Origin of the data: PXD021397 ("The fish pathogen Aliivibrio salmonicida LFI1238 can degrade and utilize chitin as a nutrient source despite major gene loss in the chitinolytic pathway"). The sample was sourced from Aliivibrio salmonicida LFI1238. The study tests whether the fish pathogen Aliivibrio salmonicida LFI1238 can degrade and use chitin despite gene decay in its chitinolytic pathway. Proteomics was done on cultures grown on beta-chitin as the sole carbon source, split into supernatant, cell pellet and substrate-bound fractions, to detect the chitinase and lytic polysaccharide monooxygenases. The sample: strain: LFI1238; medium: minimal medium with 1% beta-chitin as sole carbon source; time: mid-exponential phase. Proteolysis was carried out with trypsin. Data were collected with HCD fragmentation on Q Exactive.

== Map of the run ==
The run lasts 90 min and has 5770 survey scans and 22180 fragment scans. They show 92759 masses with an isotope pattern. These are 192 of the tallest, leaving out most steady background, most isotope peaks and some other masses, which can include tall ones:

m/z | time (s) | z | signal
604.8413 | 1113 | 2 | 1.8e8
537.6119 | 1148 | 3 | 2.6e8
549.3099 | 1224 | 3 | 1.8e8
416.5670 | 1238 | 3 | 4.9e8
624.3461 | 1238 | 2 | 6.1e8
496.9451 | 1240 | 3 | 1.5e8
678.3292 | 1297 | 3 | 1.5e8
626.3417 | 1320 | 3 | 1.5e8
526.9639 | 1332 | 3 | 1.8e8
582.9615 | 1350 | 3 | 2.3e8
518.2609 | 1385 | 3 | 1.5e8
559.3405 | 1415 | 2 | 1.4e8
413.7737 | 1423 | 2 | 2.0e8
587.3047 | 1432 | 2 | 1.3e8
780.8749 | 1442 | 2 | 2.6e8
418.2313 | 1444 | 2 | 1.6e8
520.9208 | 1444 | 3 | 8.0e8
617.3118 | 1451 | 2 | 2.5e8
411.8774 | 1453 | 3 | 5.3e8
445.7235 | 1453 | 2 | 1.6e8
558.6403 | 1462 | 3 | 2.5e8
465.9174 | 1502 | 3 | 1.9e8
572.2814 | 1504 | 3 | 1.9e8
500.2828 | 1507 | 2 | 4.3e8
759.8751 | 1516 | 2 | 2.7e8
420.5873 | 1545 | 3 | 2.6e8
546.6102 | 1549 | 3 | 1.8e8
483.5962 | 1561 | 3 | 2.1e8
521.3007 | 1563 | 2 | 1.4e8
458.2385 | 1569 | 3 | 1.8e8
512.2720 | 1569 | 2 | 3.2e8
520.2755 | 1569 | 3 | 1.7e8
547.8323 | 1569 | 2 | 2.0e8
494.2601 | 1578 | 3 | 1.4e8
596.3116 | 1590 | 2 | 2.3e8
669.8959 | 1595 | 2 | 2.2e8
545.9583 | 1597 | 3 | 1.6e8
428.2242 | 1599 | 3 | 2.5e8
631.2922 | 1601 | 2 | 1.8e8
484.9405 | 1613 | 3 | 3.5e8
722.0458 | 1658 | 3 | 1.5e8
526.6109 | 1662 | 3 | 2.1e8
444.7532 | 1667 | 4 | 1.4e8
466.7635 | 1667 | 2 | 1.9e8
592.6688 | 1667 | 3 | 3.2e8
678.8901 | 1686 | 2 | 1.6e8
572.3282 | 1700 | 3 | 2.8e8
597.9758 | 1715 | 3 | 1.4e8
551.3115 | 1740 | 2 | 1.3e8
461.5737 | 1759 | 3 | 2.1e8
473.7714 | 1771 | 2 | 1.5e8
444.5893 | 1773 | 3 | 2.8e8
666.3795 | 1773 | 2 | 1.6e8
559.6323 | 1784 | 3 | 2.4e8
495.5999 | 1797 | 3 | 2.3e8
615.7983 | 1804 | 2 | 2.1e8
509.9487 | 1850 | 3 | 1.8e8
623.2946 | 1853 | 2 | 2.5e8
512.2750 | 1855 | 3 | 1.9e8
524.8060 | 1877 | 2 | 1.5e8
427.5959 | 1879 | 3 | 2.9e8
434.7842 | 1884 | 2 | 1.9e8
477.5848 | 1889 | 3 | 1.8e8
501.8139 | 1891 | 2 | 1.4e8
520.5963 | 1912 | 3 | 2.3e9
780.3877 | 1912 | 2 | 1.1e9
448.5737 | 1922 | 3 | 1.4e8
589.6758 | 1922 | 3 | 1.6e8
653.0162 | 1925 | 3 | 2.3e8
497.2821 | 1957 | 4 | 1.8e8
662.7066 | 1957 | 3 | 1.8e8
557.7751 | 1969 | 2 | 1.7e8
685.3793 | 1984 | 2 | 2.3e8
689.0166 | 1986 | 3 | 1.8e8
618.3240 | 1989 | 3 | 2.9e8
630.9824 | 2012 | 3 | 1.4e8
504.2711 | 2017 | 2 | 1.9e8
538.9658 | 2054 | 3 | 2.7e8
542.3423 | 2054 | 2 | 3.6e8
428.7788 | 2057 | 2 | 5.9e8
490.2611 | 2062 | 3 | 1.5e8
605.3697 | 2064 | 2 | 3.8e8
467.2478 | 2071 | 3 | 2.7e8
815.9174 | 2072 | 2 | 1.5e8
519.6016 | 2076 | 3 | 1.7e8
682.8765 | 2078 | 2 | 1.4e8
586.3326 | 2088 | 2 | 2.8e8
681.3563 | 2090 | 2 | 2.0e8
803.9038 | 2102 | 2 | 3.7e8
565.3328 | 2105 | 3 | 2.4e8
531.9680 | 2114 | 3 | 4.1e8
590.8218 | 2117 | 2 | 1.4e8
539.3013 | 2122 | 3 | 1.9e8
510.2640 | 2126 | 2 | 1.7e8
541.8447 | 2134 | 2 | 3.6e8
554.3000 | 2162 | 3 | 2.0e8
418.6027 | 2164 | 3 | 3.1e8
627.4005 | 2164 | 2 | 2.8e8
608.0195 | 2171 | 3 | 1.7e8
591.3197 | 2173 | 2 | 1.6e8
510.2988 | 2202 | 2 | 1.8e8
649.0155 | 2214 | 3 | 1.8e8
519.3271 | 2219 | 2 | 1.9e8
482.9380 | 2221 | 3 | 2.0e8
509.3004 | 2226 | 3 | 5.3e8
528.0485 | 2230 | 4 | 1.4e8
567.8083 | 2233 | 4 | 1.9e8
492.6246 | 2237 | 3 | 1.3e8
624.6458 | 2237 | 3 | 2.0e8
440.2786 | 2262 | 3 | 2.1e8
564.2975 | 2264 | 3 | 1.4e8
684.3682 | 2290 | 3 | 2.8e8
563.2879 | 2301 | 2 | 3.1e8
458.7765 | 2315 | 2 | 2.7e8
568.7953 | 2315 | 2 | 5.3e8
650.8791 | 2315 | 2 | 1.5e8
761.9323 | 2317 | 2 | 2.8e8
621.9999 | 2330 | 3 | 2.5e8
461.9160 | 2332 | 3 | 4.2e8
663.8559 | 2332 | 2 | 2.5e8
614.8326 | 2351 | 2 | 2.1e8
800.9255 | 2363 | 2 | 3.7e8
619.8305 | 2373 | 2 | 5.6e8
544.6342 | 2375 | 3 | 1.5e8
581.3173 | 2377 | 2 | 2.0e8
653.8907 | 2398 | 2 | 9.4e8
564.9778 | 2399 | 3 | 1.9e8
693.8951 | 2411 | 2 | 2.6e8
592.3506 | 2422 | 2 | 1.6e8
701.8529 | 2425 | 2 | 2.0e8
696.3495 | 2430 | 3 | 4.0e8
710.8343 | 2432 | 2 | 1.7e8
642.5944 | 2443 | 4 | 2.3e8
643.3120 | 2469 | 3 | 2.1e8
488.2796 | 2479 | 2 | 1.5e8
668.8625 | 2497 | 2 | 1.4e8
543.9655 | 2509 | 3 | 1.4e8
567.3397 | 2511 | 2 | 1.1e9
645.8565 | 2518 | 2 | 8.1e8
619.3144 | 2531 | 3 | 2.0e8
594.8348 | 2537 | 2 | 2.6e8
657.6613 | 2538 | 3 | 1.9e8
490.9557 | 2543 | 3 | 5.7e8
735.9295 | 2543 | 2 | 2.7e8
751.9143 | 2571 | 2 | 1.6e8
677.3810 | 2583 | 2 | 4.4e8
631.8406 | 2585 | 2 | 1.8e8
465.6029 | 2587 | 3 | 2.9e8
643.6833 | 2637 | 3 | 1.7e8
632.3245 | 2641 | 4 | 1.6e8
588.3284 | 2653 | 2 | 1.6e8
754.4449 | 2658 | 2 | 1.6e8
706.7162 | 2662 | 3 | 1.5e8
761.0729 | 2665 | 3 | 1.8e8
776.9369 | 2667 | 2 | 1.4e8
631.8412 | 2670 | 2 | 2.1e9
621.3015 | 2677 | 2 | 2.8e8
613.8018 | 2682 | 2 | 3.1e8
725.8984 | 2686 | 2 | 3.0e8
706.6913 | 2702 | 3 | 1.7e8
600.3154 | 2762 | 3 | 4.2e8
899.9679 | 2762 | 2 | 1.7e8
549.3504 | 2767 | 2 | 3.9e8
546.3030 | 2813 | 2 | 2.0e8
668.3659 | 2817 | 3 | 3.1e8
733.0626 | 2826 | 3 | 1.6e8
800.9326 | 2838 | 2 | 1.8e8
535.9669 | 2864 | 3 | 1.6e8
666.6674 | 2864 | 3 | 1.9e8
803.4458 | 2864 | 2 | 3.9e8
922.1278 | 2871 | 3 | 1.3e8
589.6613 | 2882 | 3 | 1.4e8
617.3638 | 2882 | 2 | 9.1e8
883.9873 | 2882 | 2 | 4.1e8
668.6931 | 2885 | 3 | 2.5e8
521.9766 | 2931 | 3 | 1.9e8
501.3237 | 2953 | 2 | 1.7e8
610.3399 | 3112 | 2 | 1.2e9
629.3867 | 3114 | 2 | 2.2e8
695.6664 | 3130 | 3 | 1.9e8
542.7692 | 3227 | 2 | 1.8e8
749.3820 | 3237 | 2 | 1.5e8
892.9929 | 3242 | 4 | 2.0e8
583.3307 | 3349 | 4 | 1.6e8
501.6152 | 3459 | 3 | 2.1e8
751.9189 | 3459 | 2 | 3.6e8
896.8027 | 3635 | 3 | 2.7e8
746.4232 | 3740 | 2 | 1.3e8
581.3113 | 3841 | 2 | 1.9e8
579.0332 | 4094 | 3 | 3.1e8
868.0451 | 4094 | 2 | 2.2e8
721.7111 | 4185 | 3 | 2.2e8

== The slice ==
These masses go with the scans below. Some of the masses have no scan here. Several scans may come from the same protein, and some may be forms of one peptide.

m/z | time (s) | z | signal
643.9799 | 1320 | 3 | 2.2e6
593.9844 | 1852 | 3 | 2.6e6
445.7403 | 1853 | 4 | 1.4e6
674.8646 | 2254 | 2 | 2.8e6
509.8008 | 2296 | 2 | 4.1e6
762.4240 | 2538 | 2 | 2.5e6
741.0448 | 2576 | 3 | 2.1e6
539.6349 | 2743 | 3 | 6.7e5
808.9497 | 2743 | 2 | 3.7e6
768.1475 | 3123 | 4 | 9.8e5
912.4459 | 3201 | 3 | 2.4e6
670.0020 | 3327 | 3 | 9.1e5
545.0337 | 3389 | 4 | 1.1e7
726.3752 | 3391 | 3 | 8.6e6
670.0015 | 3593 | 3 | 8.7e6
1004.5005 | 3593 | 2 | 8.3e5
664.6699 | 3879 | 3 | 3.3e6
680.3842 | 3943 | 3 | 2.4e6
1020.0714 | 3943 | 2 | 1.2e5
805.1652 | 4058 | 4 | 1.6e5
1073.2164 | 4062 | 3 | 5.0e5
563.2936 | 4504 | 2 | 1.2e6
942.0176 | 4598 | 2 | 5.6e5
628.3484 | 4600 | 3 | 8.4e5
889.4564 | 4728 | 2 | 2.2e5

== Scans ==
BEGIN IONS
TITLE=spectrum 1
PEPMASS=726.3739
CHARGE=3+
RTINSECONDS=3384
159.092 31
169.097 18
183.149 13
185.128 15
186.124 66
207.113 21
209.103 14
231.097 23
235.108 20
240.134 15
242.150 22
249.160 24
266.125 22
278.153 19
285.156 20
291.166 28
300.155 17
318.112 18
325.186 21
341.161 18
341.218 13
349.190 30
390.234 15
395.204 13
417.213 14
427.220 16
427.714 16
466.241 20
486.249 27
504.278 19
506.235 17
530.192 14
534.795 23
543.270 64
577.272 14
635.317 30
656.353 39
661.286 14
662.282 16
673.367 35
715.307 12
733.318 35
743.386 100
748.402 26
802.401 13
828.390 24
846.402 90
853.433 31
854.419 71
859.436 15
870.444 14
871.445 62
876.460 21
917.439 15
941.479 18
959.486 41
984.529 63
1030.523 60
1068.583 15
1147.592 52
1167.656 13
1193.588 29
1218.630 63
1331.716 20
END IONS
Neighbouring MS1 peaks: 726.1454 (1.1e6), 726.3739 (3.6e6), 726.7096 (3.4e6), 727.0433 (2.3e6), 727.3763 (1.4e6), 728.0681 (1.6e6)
Peak labels:
y2 +MK	278.153
y3 +A	349.190
y4 +H	486.249
y5 +G	543.270
y6 +L	656.353
y7 +S	743.386
y8 +Q	871.445
y9 +L	984.529
y10 +Y	1147.592
y11 +A	1218.630
y12 +I	1331.716
b2 +GK	186.124
b6	662.282
b7 +A	733.318
b8 +L	846.402
b9 +I	959.486
b10 +A	1030.523
b11 +Y	1193.588
y8-H2O	853.433
y8-NH3	854.419
y8-H2O^2	427.220
y8-NH3^2	427.714
b2-NH3	169.097
b7-H2O	715.307
b8-H2O	828.390
b9-H2O	941.479
internal AL	185.128
internal AY-CO	207.113
internal HA	209.103
internal TE	231.097
internal AY	235.108
internal LQ	242.150
internal GHA	266.125
internal DAL	300.155
internal MDA	318.112
internal SLGH	395.204
Plausible peptides:
* GKTEMDALIAYLQSLGHAMK (confidence 0.99)
Protein: Mono-heme cytochrome c (fixO, B6ELT1)

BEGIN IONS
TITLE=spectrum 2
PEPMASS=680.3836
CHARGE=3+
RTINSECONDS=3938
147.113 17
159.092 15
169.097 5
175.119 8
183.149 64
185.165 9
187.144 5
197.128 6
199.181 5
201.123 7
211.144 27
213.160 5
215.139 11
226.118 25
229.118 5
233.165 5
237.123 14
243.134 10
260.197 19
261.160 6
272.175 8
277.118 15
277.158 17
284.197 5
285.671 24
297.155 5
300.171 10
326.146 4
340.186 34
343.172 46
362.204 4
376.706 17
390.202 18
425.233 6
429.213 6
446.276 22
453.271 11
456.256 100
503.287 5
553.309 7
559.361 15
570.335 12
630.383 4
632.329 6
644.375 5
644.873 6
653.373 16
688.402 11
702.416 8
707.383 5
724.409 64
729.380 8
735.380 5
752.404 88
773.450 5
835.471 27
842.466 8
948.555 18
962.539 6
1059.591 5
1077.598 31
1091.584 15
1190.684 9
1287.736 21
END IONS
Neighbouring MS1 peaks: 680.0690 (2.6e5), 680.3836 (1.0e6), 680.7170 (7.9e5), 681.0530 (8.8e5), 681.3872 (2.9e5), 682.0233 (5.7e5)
Peak labels:
y1 +K	147.113
y2 +L	260.197
y3 +W	446.276
y4 +L	559.361
y5 +E	688.402
y6 +F	835.471
y7 +L	948.555
y8 +E	1077.598
y9 +I	1190.684
y10 +P	1287.736
y10^2	644.375
b3 +RAD	343.172
b4 +L	456.256
b5 +P	553.309
b5^2	277.158
b7 +QA	752.404
b7^2	376.706
b8^2 +P	425.233
b9 +I	962.539
b10 +E	1091.584
y8-H2O	1059.591
b3-NH3	326.146
b7-NH3	735.380
a7	724.409
internal AP	169.097
internal LP-CO	183.149
internal DL-CO	201.123
internal LP	211.144
internal IE-CO	215.139
internal PQ	226.118
internal DL	229.118
internal LF-CO	233.165
internal IE	243.134
internal LF	261.160
internal LW-CO	272.175
internal FE	277.118
internal PQA	297.155
internal LW	300.171
internal PIE	340.186
internal ELF	390.202
internal ELW	429.213
internal PIEL	453.271
internal IELF	503.287
internal PIELFE	729.380
Imm-W	159.092
y10^2+i	644.873
Plausible peptides:
* RADLPQAPIELFELWLK (confidence 0.99)
Protein: Pyridoxine/pyridoxamine 5'-phosphate oxidase (pdxH, B6EQ13)

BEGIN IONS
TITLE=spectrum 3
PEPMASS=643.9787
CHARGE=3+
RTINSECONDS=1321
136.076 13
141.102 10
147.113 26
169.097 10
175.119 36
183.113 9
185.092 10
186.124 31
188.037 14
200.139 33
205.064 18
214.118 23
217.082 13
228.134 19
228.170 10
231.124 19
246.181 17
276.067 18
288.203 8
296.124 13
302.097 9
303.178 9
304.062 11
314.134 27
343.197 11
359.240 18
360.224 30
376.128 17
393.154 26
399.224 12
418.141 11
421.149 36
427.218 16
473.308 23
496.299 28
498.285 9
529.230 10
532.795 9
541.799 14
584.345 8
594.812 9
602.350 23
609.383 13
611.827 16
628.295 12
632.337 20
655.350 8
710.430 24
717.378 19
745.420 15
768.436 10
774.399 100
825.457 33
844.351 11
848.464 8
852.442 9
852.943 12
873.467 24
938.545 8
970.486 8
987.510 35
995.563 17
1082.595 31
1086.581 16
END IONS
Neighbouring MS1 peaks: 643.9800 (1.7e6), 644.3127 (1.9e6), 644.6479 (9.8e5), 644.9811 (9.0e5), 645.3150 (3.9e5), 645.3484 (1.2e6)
Peak labels: none
Plausible peptides: unknown

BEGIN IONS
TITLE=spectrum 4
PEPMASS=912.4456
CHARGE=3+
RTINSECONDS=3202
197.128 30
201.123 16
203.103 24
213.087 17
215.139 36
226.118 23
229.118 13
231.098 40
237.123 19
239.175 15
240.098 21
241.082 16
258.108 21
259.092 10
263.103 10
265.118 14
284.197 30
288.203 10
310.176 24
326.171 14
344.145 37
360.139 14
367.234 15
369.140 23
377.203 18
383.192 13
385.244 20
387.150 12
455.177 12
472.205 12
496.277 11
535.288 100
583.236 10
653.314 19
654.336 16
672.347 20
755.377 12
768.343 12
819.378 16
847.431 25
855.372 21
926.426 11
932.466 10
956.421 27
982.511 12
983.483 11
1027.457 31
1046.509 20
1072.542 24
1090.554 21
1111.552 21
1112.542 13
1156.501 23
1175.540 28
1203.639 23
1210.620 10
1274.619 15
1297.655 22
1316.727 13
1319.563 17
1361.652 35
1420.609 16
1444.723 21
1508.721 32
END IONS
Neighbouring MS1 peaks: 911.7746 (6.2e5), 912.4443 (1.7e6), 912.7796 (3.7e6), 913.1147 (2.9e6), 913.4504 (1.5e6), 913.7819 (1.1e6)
Peak labels:
y2 +YK	310.176
y4 +PQ	535.288
y5 +H	672.347
y6 +M[Oxidation]	819.378
y7 +L	932.466
y8 +N	1046.509
y10 +VE	1274.619
y11 +S	1361.652
y12 +F	1508.721
y15^2 +DDI	926.426
b3 +GLL	284.197
b4 +T	385.244
y8-CH4SO	982.511
y9-CH4SO	1111.552
y10-CH4SO	1210.620
y11-CH4SO	1297.655
y12-CH4SO	1444.723
b4-H2O	367.234
b5-H2O	496.277
internal LDD	344.145
internal TEE	360.139
internal EEQ-H2O	369.140
internal EEQ	387.150
internal QLDD	472.205
Plausible peptides:
* GLLTEEQLDDIFSVENLM[Oxidation]HPQYK (confidence 0.99)
Protein: Aspartate ammonia-lyase (aspA, B6EN72)
Further peaks fit a co-eluting peptide: FRELATEVGSLLTYEATSDFETEK (3+, m/z 912.78): y3 377.203, y5 653.314, y6 768.343, b7 847.431, y7 855.372, y8 956.421, y9 1027.457, b10 1090.554, y10 1156.501, b11 1203.639, b12 1316.727, y11 1319.563, y12 1420.609

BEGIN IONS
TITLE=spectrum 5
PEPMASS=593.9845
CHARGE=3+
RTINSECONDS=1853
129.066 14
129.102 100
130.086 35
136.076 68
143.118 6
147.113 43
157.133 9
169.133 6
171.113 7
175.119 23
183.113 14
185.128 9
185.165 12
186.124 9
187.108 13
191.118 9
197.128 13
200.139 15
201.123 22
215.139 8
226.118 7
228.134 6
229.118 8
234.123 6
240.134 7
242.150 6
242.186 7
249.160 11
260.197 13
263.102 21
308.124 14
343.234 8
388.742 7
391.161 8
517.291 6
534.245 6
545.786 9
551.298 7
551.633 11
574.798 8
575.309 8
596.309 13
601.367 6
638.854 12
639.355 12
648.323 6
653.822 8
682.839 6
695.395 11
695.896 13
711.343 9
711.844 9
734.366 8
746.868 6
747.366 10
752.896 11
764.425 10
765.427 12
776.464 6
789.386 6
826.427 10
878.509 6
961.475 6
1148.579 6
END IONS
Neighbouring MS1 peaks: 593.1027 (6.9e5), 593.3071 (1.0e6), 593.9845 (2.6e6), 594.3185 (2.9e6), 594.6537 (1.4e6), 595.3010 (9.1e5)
Peak labels:
y1 +K	147.113
y2 +L	260.197
y6^2	388.742
y8^2 +QE	517.291
y10^2 +KD	638.854
y11^2 +L	695.395
y13^3 +FD	551.298
b2 +GA	129.066
b4 +FD	391.161
b7 +LKD	747.366
b12^2	711.343
y1-H2O	129.102
y1-NH3	130.086
y2-H2O	242.186
y13^3+i	551.633
y10^2+i	639.355
y11^2+i	695.896
b12^2+i	711.844
Plausible peptides:
* GAFDLKDQEFRNVLK (confidence 0.99)
Protein: Aspartate ammonia-lyase (aspA, B6EN72)

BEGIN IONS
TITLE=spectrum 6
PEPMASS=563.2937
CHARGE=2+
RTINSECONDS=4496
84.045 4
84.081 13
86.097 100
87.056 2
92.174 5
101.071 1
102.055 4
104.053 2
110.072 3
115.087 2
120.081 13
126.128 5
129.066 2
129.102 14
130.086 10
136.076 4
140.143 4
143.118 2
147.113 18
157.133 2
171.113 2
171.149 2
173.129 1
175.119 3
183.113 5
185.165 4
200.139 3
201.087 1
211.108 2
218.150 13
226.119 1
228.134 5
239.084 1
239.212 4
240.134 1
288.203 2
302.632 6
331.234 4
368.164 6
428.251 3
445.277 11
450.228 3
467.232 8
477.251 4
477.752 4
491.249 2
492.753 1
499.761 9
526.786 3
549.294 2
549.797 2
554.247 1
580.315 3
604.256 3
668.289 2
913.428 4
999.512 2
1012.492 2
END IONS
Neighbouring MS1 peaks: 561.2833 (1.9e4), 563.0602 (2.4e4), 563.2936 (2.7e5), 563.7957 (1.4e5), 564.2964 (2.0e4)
Peak labels: none
Plausible peptides: no peptide assigned

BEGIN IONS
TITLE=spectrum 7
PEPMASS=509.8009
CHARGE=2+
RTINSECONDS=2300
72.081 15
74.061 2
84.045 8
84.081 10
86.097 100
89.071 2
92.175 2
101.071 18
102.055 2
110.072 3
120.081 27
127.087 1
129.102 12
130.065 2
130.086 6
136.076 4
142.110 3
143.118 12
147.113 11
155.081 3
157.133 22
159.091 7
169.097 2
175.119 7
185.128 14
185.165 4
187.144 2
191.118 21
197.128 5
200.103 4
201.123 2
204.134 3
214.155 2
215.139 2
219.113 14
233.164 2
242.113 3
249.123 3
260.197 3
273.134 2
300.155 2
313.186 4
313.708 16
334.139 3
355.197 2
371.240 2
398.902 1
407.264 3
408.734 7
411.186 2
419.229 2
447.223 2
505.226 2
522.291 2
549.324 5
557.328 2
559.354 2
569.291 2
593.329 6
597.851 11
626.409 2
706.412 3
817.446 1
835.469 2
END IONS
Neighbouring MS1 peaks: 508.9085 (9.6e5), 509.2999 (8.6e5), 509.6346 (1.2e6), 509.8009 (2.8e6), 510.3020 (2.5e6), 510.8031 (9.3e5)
Peak labels:
y1 +K	147.113
y2 +I	260.197
y3 +F	407.264
y4 +D	522.291
y5 +A	593.329
y6 +I	706.412
b2 +LA	185.128
b3 +Q	313.186
y1-H2O	129.102
y1-NH3	130.086
y7-NH3	817.446
y7-H2O^2	408.734
a2	157.133
internal AQ	200.103
internal IAD	300.155
internal ADF	334.139
internal IADF	447.223
Imm-Q-NH3	84.045
Imm-K-NH3	84.081
Imm-L/I	86.097
Imm-Q	101.071
Imm-F	120.081
Plausible peptides:
* LAQIADFIK (confidence 0.99)
Protein: Sodium-type flagellar protein MotY (motY, B6ENQ4)

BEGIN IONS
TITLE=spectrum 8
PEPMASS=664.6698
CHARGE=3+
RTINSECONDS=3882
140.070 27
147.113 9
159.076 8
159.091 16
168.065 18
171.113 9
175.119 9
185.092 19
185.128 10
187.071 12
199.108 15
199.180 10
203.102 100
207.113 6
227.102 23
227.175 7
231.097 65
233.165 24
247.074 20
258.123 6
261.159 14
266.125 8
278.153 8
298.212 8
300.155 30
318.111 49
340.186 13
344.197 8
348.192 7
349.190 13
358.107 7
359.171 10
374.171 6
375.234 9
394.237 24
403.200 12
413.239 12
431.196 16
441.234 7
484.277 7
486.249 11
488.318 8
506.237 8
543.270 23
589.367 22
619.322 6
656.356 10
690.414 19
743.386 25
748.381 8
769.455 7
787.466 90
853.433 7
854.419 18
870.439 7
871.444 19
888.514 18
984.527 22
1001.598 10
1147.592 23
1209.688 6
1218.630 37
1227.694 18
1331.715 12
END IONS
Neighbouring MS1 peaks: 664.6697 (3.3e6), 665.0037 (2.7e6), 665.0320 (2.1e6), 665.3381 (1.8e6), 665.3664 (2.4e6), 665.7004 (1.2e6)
Relative to scan 1, this peptide measures about 185.11 Da lighter. The peaks in common include scan 1's y5, y6, y7, y8, y9, y10, y11 and y12.
Peak labels:
y1 +K	147.113
y2 +M	278.153
y3 +A	349.190
y4 +H	486.249
y5 +G	543.270
y6 +L	656.356
y7 +S	743.386
y8 +Q	871.444
y9 +L	984.527
y10 +Y	1147.592
y11 +A	1218.630
y12 +I	1331.715
b2 +TE	231.097
y8-H2O	853.433
y8-NH3	854.419
a2	203.102
internal GHA	266.125
internal ALI	298.212
internal DAL	300.155
internal MDA	318.111
internal IAY	348.192
internal DALI	413.239
internal MDAL	431.196
Plausible peptides:
* TEMDALIAYLQSLGHAMK (confidence 0.99)
Protein: Mono-heme cytochrome c (fixO, B6ELT1)
Further peaks fit a co-eluting peptide: LFTAWFPELTPTTLVTR (3+, m/z 665.03): y1 175.119, b2 261.159, y3 375.234, y4 488.318, y5 589.367, b5 619.322, y6 690.414, y7 787.466, y8 888.514, y9 1001.598, y11 1227.694

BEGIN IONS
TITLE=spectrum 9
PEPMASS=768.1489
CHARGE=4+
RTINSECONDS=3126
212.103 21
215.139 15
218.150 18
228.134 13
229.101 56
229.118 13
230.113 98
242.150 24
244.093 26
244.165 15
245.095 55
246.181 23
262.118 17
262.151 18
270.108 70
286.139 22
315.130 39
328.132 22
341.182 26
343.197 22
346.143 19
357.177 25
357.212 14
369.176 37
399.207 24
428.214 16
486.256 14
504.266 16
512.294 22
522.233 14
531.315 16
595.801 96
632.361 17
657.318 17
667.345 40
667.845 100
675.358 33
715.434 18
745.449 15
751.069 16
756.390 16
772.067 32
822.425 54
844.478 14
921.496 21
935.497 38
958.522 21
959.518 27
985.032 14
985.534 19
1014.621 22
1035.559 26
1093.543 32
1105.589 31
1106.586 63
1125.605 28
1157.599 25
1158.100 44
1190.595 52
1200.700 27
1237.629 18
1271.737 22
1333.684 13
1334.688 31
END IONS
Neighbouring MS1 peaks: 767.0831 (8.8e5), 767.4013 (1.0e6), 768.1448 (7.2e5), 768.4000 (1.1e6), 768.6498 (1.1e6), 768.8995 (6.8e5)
Peak labels:
y2 +VK	246.181
y4 +EE	504.266
y5 +K	632.361
y6 +L	745.449
y9 +GVL	1014.621
y10 +W	1200.700
y11 +A	1271.737
y16^2	935.497
y17^2 +V	985.032
y18^2 +T	1035.559
y20^2 +PM[Oxidation]	1157.599
y20^3	772.067
b2 +TQ	230.113
b3 +L	343.197
b6 +QDA	657.318
b7 +V	756.390
y3-H2O	357.212
y4-H2O	486.256
y20-CH4SO^2	1125.605
b2-H2O	212.103
internal DAV	286.139
internal QDA	315.130
internal PM[Oxidation]T-H2O	328.132
internal PM[Oxidation]T	346.143
internal LQD	357.177
internal LQDA	428.214
y17^2+i	985.534
y20^2+i	1158.100
Plausible peptides:
* TQLQDAVPM[Oxidation]TVGQEFHAWGVLLKEEVK (confidence 0.99)
Protein: Aspartate ammonia-lyase (aspA, B6EN72)
Further peaks fit a co-eluting peptide: TVPMFNEALAELAK (2+, m/z 767.40): y2 218.150, y5 531.315, y7 715.434, y8 844.478, y9 958.522, y10 1105.589, y12 1333.684

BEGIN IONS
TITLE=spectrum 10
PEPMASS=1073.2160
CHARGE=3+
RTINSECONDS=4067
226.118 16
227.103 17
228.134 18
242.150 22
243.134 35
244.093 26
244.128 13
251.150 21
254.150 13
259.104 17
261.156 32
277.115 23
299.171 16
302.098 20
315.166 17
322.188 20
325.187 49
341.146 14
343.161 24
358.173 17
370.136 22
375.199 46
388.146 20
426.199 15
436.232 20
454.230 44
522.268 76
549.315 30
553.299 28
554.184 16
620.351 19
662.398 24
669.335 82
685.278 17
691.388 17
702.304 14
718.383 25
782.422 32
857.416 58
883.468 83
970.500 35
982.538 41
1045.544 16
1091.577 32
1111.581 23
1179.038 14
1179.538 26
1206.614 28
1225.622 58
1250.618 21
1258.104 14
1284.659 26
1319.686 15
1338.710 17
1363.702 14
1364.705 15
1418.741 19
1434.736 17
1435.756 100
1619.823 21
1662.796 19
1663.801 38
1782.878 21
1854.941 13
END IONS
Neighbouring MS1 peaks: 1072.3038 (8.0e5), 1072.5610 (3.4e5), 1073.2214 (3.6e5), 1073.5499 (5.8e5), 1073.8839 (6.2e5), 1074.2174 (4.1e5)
Peak labels:
y2 +NK	261.156
y3 +N	375.199
y4 +F	522.268
y5 +F	669.335
y6 +L	782.422
y7 +T	883.468
y8 +V	982.538
y9 +E	1111.581
y10 +N	1225.622
y11 +I	1338.710
y12 +P	1435.756
y12^2	718.383
y16	1854.941
b4	388.146
b7 +SNL	702.304
b12	1250.618
b13 +I	1363.702
b14 +A	1434.736
b16 +AN	1619.823
b17 +Y	1782.878
y2-NH3	244.128
y3-NH3	358.173
y12-NH3	1418.741
b4-H2O	370.136
b7-NH3	685.278
internal NL	228.134
internal NE	244.093
internal LH	251.150
internal LNA	299.171
internal SNL	315.166
internal ALH	322.188
internal PIN	325.187
internal NEV	343.161
internal NALH	436.232
internal PINE	454.230
internal PINEV	553.299
b13+i	1364.705
Plausible peptides:
* SDGQSNLLNALHIAANYPINEVTLFFNNK (confidence 0.99)
Protein: L-asparaginase 1 (ansA, B6EIH5)

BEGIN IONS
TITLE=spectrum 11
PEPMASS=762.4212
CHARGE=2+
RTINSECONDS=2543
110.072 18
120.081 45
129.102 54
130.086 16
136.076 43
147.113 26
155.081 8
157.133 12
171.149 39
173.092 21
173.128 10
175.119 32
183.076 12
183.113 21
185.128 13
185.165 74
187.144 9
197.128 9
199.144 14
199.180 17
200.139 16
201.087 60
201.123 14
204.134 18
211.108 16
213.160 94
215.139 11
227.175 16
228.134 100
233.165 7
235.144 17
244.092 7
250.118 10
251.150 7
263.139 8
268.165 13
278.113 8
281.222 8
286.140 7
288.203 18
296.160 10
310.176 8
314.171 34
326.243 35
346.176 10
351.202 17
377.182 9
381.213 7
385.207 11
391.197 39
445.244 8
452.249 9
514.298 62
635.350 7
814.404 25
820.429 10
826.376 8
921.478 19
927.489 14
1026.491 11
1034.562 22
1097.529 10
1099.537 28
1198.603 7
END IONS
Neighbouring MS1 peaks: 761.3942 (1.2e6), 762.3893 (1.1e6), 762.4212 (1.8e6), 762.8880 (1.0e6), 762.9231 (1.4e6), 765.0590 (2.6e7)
Peak labels:
y1 +K	147.113
y2 +G	204.134
y3 +F	351.202
y6 +NGL	635.350
y8 +NA	820.429
y9 +T	921.478
y10 +L	1034.562
b2 +LN	228.134
b3 +Y	391.197
y1-H2O	129.102
y1-NH3	130.086
b2-NH3	211.108
a2	200.139
internal NYV	377.182
Imm-F	120.081
Imm-Y	136.076
Plausible peptides:
* LNYVLTNANGLFGK (confidence 0.90)
Protein: Ubiquinone biosynthesis O-methyltransferase (ubiG, B6EN42)

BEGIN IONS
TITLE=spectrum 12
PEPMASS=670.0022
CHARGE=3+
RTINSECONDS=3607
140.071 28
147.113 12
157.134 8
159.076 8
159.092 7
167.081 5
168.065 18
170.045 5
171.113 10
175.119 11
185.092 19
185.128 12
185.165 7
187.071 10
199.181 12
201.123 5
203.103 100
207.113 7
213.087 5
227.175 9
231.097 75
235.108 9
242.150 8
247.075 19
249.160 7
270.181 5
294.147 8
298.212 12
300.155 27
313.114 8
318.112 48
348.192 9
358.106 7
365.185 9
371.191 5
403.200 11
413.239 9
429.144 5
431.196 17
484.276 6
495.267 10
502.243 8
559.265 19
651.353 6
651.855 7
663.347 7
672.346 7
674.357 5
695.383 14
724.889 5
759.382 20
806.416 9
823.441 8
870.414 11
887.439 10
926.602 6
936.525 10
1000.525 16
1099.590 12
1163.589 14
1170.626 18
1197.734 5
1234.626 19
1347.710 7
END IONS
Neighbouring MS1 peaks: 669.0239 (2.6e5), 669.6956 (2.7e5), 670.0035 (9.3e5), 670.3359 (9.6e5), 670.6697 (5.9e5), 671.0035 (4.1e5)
Relative to scan 8, this peptide measures about 16.00 Da heavier. Shared peaks include that scan's b2 and y1. Shifted by that mass: scan 8's y2 to 294.147, y3 to 365.185, y4 to 502.243, y5 to 559.265, y6 to 672.346.
Peak labels:
y1 +K	147.113
y2 +M[Oxidation]	294.147
y3 +A	365.185
y4 +H	502.243
y5 +G	559.265
y6 +L	672.346
y7 +S	759.382
y8 +Q	887.439
y9 +L	1000.525
y10 +Y	1163.589
y11 +A	1234.626
y12 +I	1347.710
y12^2	674.357
b2 +TE	231.097
y5-CH4SO	495.267
y7-CH4SO	695.383
y7-H2O^2	371.191
y8-CH4SO	823.441
y8-NH3	870.414
y9-CH4SO	936.525
y10-CH4SO	1099.590
y11-CH4SO	1170.626
b2-H2O	213.087
a2	203.103
internal AL-CO	157.134
internal DA-CO	159.076
internal LG	171.113
internal AL	185.128
internal DA	187.071
internal LI-CO	199.181
internal SL	201.123
internal AY-CO	207.113
internal LI	227.175
internal AY	235.108
internal LQ	242.150
internal MD	247.075
internal ALI	298.212
internal DAL	300.155
internal MDA	318.112
internal IAY	348.192
internal DALI	413.239
internal MDAL	431.196
Plausible peptides:
* TEMDALIAYLQSLGHAM[Oxidation]K (confidence 0.99)
Protein: Mono-heme cytochrome c (fixO, B6ELT1)

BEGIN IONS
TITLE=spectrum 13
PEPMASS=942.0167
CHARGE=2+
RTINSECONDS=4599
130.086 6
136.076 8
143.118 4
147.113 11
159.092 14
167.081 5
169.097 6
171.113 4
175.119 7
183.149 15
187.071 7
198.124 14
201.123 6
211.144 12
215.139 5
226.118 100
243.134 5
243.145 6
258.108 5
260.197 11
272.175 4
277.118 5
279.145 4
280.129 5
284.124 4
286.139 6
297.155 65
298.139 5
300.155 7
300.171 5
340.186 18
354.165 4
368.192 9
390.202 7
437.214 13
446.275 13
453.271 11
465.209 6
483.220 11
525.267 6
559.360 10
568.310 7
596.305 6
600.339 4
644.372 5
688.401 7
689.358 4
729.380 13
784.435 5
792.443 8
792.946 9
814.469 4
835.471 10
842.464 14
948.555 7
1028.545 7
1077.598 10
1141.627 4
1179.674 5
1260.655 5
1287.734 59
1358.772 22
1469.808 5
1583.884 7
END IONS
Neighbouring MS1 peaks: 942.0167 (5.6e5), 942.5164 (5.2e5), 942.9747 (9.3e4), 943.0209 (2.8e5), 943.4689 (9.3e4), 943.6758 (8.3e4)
Compared with scan 2, the neutral mass is about 156.11 Da lighter. Shared peaks include that scan's y3, y4, y5, y6, y7, y8, y10 and y10^2. Moved by the same mass: scan 2's b4 to 300.155 (b3 here), b7 to 596.305 (b6 here).
Peak labels:
y1 +K	147.113
y2 +L	260.197
y3 +W	446.275
y4 +L	559.360
y5 +E	688.401
y6 +F	835.471
y7 +L	948.555
y8 +E	1077.598
y10 +PI	1287.734
y10^2	644.372
y11 +A	1358.772
y13 +PQ	1583.884
y13^2	792.443
b2 +AD	187.071
b3 +L	300.155
b5 +PQ	525.267
b6 +A	596.305
y1-NH3	130.086
y12-NH3	1469.808
a6	568.310
internal PQA	297.155
internal PIE	340.186
internal ELF	390.202
internal PIEL	453.271
internal PIELF	600.339
internal PIELFE	729.380
Imm-W	159.092
y13^2+i	792.946
Plausible peptides:
* ADLPQAPIELFELWLK (confidence 0.99)
Protein: Pyridoxine/pyridoxamine 5'-phosphate oxidase (pdxH, B6EQ13)

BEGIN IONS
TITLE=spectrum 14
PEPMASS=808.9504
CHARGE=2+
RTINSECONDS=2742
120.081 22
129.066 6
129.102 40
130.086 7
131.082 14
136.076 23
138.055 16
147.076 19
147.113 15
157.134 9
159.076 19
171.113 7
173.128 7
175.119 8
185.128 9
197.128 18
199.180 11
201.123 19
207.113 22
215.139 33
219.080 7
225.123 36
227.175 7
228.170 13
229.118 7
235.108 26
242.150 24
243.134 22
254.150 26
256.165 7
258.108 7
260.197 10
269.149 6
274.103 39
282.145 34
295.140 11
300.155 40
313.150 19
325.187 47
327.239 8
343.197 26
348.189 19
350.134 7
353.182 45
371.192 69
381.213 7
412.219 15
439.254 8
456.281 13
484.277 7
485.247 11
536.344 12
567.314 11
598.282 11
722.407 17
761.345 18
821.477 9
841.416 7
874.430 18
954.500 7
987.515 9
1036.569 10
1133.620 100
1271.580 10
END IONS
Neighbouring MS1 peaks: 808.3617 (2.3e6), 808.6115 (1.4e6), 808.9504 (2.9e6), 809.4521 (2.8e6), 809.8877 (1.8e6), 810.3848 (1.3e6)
Peak labels:
y1 +K	147.113
y2 +I	260.197
y4 +YI	536.344
y6 +GE	722.407
y7 +V	821.477
y9 +SQ	1036.569
y10 +P	1133.620
y10^2	567.314
b2 +EL	243.134
b3 +G	300.155
b4 +A	371.192
b5 +I	484.277
y1-H2O	129.102
y1-NH3	130.086
b2-H2O	225.123
b3-H2O	282.145
b4-H2O	353.182
a2	215.139
a4	343.197
a5	456.281
internal GA	129.066
internal AI-CO	157.134
internal LG	171.113
internal AI	185.128
internal II-CO	199.180
internal II	227.175
internal LGA	242.150
internal PSQ-H2O	295.140
internal PSQ	313.150
internal GEY	350.134
internal PSQV	412.219
internal PSQVGE	598.282
Imm-Y	136.076
Plausible peptides:
* ELGAIPSQVGEYIIK (confidence 0.99)
Protein: Aspartate ammonia-lyase (aspA, B6EN72)

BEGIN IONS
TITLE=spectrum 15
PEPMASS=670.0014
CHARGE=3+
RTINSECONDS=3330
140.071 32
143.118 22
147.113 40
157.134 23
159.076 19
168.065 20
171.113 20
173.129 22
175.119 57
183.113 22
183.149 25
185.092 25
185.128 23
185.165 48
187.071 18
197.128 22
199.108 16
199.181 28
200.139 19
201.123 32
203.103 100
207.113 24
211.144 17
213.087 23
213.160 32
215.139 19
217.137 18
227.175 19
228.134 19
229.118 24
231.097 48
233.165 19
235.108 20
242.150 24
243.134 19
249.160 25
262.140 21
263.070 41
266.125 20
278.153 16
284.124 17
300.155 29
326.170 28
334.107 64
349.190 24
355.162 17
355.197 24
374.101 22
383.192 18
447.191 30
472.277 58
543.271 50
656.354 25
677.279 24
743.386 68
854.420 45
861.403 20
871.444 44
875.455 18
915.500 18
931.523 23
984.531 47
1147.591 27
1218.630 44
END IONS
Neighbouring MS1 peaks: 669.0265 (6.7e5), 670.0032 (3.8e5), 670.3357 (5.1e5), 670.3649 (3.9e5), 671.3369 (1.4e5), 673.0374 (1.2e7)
Compared with scan 8, the neutral mass is about 15.99 Da heavier. Shared peaks include scan 8's y3, y5, y6, y7, y8, y9, y10 and y11.
Peak labels:
y1 +K	147.113
y2 +M	278.153
y3 +A	349.190
y5 +GH	543.271
y6 +L	656.354
y7 +S	743.386
y8 +Q	871.444
y9 +L	984.531
y10 +Y	1147.591
y11 +A	1218.630
b2 +TE	231.097
b6	677.279
b8 +IA	861.403
y8-NH3	854.420
b2-H2O	213.087
a2	203.103
internal GHA	266.125
internal DAL	300.155
internal M[Oxidation]DA	334.107
internal M[Oxidation]DAL	447.191
Plausible peptides:
* TEM[Oxidation]DALIAYLQSLGHAMK (confidence 0.99)
Protein: Mono-heme cytochrome c (fixO, B6ELT1)

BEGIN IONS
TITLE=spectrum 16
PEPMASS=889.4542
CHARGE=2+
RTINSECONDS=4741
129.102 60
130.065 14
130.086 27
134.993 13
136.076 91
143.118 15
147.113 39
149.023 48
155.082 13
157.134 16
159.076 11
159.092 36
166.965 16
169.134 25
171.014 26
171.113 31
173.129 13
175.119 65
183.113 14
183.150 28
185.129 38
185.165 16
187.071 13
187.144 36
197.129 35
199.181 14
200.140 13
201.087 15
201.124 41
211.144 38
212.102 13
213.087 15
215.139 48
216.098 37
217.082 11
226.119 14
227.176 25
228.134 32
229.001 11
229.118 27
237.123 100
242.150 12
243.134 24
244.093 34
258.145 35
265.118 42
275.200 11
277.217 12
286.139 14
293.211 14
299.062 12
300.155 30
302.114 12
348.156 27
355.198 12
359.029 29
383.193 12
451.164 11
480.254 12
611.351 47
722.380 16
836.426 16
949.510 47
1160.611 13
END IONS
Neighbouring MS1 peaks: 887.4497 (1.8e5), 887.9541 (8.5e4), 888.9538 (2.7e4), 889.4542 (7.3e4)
Peak labels: none
Plausible peptides: unidentified

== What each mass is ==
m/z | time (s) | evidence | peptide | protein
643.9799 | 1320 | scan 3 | no label | -
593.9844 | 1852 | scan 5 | GAFDLKDQEFRNVLK | aspA
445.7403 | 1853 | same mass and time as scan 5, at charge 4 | GAFDLKDQEFRNVLK | aspA
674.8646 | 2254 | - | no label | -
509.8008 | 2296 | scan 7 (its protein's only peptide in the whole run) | LAQIADFIK | motY (rests on one peptide)
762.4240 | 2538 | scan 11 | LNYVLTNANGLFGK | ubiG
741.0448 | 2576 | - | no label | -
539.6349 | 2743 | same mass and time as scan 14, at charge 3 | ELGAIPSQVGEYIIK | aspA
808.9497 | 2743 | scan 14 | ELGAIPSQVGEYIIK | aspA
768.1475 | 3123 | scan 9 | TQLQDAVPM[Oxidation]TVGQEFHAWGVLLKEEVK | aspA
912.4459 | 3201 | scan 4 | GLLTEEQLDDIFSVENLM[Oxidation]HPQYK | aspA
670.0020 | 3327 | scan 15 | TEM[Oxidation]DALIAYLQSLGHAMK | fixO
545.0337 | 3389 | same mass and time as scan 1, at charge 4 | GKTEMDALIAYLQSLGHAMK | fixO
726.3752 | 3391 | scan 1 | GKTEMDALIAYLQSLGHAMK | fixO
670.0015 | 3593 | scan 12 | TEMDALIAYLQSLGHAM[Oxidation]K | fixO
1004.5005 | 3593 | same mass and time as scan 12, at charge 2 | TEMDALIAYLQSLGHAM[Oxidation]K | fixO
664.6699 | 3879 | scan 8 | TEMDALIAYLQSLGHAMK | fixO
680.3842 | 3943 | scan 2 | RADLPQAPIELFELWLK | pdxH
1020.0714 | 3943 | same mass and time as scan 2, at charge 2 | RADLPQAPIELFELWLK | pdxH
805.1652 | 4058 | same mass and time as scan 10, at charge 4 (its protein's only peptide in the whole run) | SDGQSNLLNALHIAANYPINEVTLFFNNK | ansA (rests on one peptide)
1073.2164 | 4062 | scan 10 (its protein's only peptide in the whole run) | SDGQSNLLNALHIAANYPINEVTLFFNNK | ansA (rests on one peptide)
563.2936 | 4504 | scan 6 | no label | -
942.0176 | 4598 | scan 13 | ADLPQAPIELFELWLK | pdxH
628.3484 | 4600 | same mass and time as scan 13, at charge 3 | ADLPQAPIELFELWLK | pdxH
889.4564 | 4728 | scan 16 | no label | -

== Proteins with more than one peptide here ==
- Scans 1, 8, 12 and 15: 2 peptides of Mono-heme cytochrome c (fixO, B6ELT1). These scans cover residues 184-203 of its 203 residues.
- Scans 2 and 13: 2 peptides of Pyridoxine/pyridoxamine 5'-phosphate oxidase (pdxH, B6EQ13). These scans cover residues 17-33 of its 211 residues.
- Scans 4, 5, 9 and 14: 4 peptides of Aspartate ammonia-lyase (aspA, B6EN72). These scans cover residues 73-87, 181-195, 199-225 and 455-477 of its 482 residues.